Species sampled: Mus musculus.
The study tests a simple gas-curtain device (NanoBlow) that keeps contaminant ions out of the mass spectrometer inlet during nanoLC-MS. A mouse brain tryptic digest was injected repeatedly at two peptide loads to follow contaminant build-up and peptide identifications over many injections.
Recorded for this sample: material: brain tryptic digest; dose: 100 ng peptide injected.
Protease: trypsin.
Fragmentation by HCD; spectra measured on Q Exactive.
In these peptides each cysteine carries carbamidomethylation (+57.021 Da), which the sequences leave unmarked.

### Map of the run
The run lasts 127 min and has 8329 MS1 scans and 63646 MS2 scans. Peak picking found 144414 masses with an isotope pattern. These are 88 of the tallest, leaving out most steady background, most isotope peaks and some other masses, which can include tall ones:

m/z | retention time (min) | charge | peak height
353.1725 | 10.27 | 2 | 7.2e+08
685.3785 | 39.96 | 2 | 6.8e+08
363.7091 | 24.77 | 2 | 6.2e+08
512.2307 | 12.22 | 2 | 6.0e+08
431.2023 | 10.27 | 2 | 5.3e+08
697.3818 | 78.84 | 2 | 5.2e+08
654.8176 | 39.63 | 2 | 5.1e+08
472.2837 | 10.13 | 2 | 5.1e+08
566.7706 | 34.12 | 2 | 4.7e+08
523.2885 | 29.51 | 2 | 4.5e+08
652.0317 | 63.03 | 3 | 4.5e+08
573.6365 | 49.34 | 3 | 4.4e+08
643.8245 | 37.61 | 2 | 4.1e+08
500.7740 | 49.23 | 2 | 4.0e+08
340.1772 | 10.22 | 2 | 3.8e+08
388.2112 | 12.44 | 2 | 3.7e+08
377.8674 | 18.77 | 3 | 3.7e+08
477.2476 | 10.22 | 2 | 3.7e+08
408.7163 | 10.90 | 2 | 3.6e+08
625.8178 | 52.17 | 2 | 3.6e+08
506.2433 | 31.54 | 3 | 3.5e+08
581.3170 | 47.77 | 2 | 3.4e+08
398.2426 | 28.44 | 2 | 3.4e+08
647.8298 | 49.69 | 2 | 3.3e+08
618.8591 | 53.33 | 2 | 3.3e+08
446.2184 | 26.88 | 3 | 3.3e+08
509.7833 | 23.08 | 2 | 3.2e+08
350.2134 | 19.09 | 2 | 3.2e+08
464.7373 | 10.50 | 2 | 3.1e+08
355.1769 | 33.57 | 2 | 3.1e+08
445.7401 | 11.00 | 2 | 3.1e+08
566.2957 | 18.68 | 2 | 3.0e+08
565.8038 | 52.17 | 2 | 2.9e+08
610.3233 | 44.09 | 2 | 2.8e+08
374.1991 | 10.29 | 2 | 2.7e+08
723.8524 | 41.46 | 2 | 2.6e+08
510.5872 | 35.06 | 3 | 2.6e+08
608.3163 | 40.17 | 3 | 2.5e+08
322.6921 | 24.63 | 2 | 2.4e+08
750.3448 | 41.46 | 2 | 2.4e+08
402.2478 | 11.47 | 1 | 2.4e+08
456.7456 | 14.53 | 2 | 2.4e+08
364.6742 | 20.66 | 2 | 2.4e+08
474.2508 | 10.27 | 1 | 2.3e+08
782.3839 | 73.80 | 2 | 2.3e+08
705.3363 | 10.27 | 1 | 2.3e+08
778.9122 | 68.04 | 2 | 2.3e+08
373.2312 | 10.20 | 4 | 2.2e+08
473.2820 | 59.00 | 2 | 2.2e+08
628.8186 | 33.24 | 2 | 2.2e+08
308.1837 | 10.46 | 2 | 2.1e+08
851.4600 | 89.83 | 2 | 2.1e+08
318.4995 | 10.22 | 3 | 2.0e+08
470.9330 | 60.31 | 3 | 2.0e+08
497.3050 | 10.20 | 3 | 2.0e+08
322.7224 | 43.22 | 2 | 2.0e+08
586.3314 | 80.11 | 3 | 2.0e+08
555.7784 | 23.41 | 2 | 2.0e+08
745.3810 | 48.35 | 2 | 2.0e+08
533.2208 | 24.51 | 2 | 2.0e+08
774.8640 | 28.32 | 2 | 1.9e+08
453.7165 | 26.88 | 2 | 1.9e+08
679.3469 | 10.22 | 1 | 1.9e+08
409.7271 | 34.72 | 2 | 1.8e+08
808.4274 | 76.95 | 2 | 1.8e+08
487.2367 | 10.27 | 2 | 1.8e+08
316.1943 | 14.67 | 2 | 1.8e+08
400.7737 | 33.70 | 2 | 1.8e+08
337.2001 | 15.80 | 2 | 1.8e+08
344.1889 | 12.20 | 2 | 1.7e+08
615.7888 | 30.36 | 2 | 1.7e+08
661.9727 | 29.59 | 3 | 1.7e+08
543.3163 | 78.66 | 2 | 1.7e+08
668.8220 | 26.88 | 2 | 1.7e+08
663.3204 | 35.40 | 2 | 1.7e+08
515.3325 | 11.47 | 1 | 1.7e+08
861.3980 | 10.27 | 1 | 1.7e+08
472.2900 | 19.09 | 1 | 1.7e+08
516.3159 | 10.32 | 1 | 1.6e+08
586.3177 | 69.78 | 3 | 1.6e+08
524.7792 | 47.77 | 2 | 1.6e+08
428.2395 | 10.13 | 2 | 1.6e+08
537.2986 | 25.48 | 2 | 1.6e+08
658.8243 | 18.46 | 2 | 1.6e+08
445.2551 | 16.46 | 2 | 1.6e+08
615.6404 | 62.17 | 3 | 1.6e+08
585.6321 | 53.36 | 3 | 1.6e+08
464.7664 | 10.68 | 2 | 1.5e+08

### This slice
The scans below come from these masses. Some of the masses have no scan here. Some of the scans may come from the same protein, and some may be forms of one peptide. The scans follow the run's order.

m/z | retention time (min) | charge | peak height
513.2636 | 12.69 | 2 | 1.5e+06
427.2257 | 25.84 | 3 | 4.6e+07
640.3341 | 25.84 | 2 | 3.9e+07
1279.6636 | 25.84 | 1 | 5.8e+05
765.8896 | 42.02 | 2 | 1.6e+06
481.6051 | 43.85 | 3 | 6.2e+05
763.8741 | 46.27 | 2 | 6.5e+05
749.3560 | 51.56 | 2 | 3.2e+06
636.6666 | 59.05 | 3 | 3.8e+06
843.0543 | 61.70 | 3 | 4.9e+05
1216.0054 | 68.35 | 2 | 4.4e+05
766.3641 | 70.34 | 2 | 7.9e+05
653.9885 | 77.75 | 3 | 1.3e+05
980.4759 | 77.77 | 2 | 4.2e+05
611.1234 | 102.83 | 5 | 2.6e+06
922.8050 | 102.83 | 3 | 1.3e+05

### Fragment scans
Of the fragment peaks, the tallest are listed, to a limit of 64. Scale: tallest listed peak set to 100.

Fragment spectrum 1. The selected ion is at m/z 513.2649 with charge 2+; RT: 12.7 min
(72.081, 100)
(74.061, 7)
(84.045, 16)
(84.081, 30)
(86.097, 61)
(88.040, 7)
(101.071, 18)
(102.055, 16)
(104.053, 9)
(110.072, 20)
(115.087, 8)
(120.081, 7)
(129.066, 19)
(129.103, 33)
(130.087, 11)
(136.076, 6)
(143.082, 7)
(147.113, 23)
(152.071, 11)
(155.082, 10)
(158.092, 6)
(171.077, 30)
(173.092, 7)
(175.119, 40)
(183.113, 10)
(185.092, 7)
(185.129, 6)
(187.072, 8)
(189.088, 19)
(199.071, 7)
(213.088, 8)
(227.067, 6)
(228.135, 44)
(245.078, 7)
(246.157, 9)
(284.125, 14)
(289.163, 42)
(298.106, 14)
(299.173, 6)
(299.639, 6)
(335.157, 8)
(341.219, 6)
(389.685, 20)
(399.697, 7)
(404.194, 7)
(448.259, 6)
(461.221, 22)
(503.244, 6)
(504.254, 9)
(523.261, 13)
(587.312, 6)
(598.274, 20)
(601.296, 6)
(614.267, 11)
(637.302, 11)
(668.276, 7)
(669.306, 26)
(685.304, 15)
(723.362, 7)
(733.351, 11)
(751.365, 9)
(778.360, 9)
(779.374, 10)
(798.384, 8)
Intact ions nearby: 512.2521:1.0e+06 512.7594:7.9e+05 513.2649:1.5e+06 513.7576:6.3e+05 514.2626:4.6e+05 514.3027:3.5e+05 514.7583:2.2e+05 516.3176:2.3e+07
Hits:
1. AGVLAGH[Oxidation]DNR [0.60]
2. other [0.40]
Fragment annotation: 72.081 (immonium V) | 86.097 (immonium L/I) | 88.040 (immonium D) | 101.071 (a2) | 110.072 (immonium H) | 129.066 (b2) | 158.092 (y1-NH3) | 175.119 (y1) | 185.129 (int. LA) | 228.135 (b3) | 289.163 (y2) | 341.219 (b4) | 399.697 (y7 2+) | 404.194 (y3) | 504.254 (precursor-H2O 2+) | 614.267 (y5) | 668.276 (y6-NH3) | 685.304 (y6) | 798.384 (y7)

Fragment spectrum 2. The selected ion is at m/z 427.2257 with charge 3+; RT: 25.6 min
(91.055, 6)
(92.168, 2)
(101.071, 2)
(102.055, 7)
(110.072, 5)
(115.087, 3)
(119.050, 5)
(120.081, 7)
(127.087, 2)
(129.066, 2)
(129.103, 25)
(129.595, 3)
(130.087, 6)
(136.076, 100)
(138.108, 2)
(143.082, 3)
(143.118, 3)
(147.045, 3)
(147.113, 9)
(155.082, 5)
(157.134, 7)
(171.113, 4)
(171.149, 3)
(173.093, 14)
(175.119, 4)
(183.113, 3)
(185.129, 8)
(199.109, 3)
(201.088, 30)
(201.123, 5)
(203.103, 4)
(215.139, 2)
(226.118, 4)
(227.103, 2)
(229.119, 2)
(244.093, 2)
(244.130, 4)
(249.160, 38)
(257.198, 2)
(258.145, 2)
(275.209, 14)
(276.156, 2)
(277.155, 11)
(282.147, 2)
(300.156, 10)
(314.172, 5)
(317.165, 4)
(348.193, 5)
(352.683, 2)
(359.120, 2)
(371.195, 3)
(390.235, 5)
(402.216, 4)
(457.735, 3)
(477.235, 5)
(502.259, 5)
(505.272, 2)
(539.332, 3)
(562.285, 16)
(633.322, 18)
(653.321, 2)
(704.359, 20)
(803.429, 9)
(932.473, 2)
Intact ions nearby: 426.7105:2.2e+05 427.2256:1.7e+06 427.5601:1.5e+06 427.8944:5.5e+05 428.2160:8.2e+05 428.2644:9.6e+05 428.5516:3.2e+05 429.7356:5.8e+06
Hits:
1. YLAEVAAGDDKK [0.99]
Fragment annotation: 101.071 (int. AG-CO) | 102.055 (immonium E) | 115.087 (int. AA-CO) | 129.066 (int. AG) | 129.103 (y1-H2O) | 129.595 (y2-NH3 2+) | 130.087 (y1-NH3) | 136.076 (immonium Y) | 138.108 (y2 2+) | 143.082 (int. AA) | 143.118 (int. VA-CO) | 147.113 (y1) | 157.134 (int. LA-CO) | 171.113 (int. VA) | 173.093 (int. AE-CO) | 185.129 (int. LA) | 201.088 (int. AE) | 201.123 (int. EV-CO) | 229.119 (int. EV) | 244.093 (int. AGD) | 244.130 (y4-H2O 2+) | 249.160 (a2) | 257.198 (y2-H2O) | 275.209 (y2) | 277.155 (b2) | 282.147 (int. AEV-H2O) | 300.156 (int. AEV) | 314.172 (int. LAE) | 317.165 (y6 2+) | 348.193 (b3) | 352.683 (y7 2+) | 359.120 (int. AGDD) | 371.195 (int. AEVA) | 390.235 (y3) | 402.216 (y8 2+) | 457.735 (y9-H2O 2+) | 477.235 (b4) | 502.259 (y10 2+) | 562.285 (y5) | 633.322 (y6) | 704.359 (y7) | 803.429 (y8) | 932.473 (y9)

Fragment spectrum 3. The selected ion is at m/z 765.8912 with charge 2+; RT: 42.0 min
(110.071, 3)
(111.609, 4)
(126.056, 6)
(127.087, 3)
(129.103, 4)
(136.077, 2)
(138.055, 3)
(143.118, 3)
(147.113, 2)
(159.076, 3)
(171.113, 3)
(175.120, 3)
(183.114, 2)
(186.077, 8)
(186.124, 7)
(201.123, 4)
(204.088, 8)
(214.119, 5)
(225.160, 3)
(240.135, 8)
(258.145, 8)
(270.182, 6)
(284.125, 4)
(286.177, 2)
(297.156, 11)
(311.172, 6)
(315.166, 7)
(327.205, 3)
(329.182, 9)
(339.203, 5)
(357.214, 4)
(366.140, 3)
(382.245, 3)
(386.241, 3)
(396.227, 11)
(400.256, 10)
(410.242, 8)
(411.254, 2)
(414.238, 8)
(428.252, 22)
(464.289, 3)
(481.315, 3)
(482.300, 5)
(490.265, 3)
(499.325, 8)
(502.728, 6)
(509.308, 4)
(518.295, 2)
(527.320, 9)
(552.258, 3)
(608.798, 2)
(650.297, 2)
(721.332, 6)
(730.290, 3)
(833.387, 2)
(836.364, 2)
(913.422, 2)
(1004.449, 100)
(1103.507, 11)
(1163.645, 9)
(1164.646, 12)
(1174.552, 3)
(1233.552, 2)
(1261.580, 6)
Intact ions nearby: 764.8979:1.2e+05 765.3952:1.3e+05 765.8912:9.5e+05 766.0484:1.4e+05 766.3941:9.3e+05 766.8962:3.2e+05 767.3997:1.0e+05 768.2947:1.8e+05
Hits:
1. VGLSAVPADACSGAQK [0.99]
Fragment annotation: 129.103 (a2) | 143.118 (int. GL-CO) | 147.113 (y1) | 159.076 (int. SA) | 171.113 (int. GL) | 183.114 (int. LS-H2O) | 201.123 (int. LS) | 258.145 (y2-NH3) | 270.182 (b3) | 284.125 (int. PAD) | 329.182 (y3-NH3) | 339.203 (b4-H2O) | 357.214 (b4) | 400.256 (a5) | 410.242 (b5-H2O) | 428.252 (b5) | 490.265 (y5) | 499.325 (a6) | 502.728 (y10 2+) | 509.308 (b6-H2O) | 527.320 (b6) | 552.258 (y11 2+) | 650.297 (y6) | 721.332 (y7) | 836.364 (y8) | 1004.449 (y10) | 1174.552 (y12) | 1261.580 (y13)

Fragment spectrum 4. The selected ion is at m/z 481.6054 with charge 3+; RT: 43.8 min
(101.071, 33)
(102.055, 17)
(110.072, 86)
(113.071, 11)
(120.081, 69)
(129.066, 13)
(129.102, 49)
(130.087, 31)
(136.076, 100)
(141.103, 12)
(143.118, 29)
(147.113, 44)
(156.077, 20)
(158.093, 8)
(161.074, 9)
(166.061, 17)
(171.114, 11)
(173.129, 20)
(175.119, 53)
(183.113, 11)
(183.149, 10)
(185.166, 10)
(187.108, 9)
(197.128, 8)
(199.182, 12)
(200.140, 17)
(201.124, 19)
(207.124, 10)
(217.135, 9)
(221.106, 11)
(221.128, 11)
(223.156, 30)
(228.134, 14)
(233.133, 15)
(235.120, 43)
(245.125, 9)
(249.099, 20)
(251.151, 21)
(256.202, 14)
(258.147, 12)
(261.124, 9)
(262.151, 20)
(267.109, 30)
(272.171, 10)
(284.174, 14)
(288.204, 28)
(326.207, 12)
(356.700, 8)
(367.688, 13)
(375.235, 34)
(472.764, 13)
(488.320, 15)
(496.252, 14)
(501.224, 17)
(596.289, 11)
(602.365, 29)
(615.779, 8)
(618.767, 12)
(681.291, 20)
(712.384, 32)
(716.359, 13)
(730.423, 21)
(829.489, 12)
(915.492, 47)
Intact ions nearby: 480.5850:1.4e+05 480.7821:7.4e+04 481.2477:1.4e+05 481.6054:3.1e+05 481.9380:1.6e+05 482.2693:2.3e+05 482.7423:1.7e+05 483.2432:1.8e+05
Hits:
1. EHPHIVQNLLSR [0.99]
Fragment annotation: 101.071 (immonium Q) | 102.055 (a1) | 110.072 (immonium H) | 158.093 (y1-NH3) | 175.119 (y1) | 245.125 (y2-NH3) | 249.099 (b2-H2O) | 262.151 (y2) | 267.109 (b2) | 375.235 (y3) | 488.320 (y4) | 501.224 (b4) | 596.289 (b5-H2O) | 602.365 (y5) | 730.423 (y6) | 829.489 (y7)

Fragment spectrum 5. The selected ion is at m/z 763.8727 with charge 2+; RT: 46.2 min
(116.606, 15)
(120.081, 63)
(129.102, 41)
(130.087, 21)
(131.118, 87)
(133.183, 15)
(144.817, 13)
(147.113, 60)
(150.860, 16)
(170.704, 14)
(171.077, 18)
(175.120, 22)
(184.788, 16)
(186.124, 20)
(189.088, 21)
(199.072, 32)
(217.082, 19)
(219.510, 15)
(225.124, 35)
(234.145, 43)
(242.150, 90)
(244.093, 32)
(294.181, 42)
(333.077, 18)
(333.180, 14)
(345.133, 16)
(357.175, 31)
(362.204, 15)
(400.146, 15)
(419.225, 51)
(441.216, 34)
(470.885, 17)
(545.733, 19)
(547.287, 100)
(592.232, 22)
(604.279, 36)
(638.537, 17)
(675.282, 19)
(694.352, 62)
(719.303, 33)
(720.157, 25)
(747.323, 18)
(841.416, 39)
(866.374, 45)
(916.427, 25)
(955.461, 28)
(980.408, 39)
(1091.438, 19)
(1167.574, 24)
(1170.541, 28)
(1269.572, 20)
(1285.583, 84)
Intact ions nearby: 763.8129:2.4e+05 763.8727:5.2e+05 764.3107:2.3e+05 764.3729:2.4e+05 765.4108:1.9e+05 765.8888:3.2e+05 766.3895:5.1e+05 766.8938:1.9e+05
Hits:
1. LQDTNNFFGAGQSK [0.99]
Fragment annotation: 120.081 (immonium F) | 129.102 (y1-H2O) | 130.087 (y1-NH3) | 147.113 (y1) | 189.088 (int. DT-CO) | 199.072 (int. DT-H2O) | 217.082 (int. DT) | 225.124 (b2-NH3) | 234.145 (y2) | 242.150 (b2) | 244.093 (int. QD) | 357.175 (b3) | 362.204 (y3) | 419.225 (y4) | 547.287 (y6) | 694.352 (y7) | 841.416 (y8) | 955.461 (y9) | 1285.583 (y12)

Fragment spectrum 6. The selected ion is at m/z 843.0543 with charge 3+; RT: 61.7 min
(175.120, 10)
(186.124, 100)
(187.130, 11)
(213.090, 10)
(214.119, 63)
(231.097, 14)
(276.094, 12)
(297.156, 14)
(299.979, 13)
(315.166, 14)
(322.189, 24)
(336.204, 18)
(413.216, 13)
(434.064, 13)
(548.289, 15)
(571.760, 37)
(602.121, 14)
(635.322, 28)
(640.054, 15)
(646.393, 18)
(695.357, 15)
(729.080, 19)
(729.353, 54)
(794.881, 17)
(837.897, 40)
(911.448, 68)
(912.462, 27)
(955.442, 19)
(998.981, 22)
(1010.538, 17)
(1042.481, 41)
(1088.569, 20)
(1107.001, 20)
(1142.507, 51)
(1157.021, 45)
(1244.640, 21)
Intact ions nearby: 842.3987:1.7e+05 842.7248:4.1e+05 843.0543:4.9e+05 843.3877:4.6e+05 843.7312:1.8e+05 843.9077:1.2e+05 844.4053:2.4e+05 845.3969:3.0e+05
Hits:
1. NVTESSSFSGGDN[Deamidated]PHVLYSPEFR [0.75]
2. other [0.25]
Fragment annotation: 175.120 (y1) | 186.124 (a2) | 213.090 (int. N[Deamidated]P) | 214.119 (b2) | 231.097 (int. TE) | 297.156 (b3-H2O) | 315.166 (b3) | 322.189 (y2) | 548.289 (y4) | 635.322 (y5) | 729.353 (y12-NH3 2+) | 794.881 (y14 2+) | 955.442 (y17 2+) | 998.981 (y18 2+) | 1010.538 (y8) | 1042.481 (y19 2+) | 1107.001 (y20 2+) | 1244.640 (y10)

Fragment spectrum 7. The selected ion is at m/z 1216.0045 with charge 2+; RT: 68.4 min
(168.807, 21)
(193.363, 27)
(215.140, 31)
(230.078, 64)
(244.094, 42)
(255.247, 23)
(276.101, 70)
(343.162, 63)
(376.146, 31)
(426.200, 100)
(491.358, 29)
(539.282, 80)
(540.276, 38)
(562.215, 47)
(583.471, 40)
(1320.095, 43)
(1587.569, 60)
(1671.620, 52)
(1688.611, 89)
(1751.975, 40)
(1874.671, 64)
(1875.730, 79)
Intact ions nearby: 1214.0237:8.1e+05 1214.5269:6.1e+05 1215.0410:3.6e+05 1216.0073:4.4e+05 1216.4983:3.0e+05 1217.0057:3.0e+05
Hits:
1. DNLTLWTSDTQGDEAEAGEGGEN with a sodium ion in place of a proton (+21.982 Da) (unlocalised) [0.40]
2. other [0.60]
Fragment annotation: 215.140 (int. LT) | 230.078 (b2) | 244.094 (y2-H2O) | 343.162 (b3) | 376.146 (y4) | 426.200 (b4-H2O) | 539.282 (b5-H2O) | 540.276 (b5-NH3) | 562.215 (y6) | 1587.569 (y16) | 1688.611 (y17) | 1874.671 (y18)

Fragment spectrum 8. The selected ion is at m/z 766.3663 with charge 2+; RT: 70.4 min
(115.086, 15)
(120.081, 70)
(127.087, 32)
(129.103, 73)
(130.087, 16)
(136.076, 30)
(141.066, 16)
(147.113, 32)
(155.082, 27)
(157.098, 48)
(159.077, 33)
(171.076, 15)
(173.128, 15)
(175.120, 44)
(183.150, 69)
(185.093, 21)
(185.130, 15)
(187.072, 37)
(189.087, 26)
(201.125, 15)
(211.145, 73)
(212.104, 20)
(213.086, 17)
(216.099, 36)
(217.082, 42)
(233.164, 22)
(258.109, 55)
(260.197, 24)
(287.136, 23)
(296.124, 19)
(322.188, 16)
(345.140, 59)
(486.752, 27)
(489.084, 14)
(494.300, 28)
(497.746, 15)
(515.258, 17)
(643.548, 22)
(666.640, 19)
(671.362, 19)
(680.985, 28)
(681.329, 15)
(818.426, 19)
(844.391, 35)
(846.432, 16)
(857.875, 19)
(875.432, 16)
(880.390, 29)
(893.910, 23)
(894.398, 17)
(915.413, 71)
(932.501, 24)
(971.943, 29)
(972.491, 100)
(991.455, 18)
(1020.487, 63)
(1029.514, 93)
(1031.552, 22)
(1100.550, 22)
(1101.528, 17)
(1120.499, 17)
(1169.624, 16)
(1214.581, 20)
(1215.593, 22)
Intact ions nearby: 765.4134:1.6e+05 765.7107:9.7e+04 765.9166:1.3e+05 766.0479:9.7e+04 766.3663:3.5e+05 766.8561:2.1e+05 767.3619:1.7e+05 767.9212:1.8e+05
Hits:
1. SETGGAGPGFTFTFR [0.99]
Fragment annotation: 120.081 (immonium F) | 175.120 (y1) | 189.087 (a2) | 212.104 (int. GPG) | 216.099 (int. TGG) | 217.082 (b2) | 287.136 (int. TGGA) | 322.188 (y2) | 345.140 (int. ETGG) | 486.752 (y8 2+) | 515.258 (y9 2+) | 671.362 (y5) | 818.426 (y6) | 875.432 (y7) | 972.491 (y8) | 1029.514 (y9) | 1100.550 (y10) | 1214.581 (y12) | 1215.593 (y12 iso1)

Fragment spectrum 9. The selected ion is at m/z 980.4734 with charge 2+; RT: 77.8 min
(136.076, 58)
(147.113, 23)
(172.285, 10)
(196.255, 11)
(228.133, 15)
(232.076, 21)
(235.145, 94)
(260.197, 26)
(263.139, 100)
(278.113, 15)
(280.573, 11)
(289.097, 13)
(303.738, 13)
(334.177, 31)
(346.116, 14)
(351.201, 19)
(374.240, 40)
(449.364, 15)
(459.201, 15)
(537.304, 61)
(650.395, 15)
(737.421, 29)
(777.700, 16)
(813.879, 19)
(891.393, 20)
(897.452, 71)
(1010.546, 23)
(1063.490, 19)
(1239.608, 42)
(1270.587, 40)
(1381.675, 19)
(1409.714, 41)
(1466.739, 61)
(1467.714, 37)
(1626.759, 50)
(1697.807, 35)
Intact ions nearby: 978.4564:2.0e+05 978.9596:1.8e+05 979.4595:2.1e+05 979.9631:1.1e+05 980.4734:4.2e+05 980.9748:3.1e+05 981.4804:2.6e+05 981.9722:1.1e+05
Hits:
1. YVACGGLDNICSIYNLK [0.99]
Fragment annotation: 136.076 (immonium Y) | 147.113 (y1) | 228.133 (int. NI) | 232.076 (int. AC) | 235.145 (a2) | 260.197 (y2) | 263.139 (b2) | 278.113 (int. YN) | 289.097 (int. ACG) | 334.177 (b3) | 346.116 (int. ACGG) | 374.240 (y3) | 537.304 (y4) | 650.395 (y5) | 737.421 (y6) | 813.879 (y14 2+) | 897.452 (y7) | 1010.546 (y8) | 1063.490 (b10) | 1239.608 (y10) | 1409.714 (y12) | 1466.739 (y13) | 1626.759 (y14) | 1697.807 (y15)

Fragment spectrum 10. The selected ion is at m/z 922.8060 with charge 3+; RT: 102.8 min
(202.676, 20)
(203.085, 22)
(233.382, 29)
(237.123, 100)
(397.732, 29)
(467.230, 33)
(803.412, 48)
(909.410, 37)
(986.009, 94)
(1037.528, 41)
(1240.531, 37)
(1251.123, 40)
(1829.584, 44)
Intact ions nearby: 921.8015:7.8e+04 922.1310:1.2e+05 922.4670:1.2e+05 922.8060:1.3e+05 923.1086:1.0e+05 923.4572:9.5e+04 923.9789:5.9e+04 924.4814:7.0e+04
Hits: unknown

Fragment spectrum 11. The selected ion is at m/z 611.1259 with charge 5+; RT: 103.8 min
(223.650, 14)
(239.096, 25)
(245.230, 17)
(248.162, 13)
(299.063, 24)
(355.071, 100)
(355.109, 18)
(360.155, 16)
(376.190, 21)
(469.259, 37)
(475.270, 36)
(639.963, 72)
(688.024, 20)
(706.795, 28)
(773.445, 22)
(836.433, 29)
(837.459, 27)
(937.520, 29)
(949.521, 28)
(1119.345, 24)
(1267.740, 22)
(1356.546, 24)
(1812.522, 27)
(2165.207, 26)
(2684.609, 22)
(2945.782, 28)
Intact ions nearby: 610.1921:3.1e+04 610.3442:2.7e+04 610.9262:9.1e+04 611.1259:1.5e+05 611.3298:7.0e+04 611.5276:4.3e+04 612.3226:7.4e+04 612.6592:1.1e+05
Hits: unidentified

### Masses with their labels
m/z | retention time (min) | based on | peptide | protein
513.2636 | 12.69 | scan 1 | AGVLAGH[Oxidation]DNR (uncertain) | Gnb1 (or a close relative), if the peptide is right
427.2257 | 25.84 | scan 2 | YLAEVAAGDDKK | Ywhaz
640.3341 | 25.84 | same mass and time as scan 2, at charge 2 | YLAEVAAGDDKK | Ywhaz
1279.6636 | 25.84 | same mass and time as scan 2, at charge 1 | YLAEVAAGDDKK | Ywhaz
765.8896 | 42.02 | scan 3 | VGLSAVPADACSGAQK | Cmas
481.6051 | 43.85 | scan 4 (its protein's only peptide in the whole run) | EHPHIVQNLLSR | Arsb (rests on one peptide)
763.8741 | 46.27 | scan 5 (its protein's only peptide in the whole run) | LQDTNNFFGAGQSK | Camk2n1 (rests on one peptide)
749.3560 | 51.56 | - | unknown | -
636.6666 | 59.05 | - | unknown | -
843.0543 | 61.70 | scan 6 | NVTESSSFSGGDN[Deamidated]PHVLYSPEFR (uncertain) | Mag, if the peptide is right
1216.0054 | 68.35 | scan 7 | DNLTLWTSDTQGDEAEAGEGGEN with a sodium ion in place of a proton (+21.982 Da) (unlocalised) (only a guess) | Ywhaz, if the peptide is right
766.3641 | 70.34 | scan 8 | SETGGAGPGFTFTFR | Dnajb2
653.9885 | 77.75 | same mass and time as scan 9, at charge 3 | YVACGGLDNICSIYNLK | Gnb1 (or a close relative)
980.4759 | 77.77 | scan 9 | YVACGGLDNICSIYNLK | Gnb1 (or a close relative)
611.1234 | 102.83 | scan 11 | unknown | -
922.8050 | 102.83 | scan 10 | unknown | -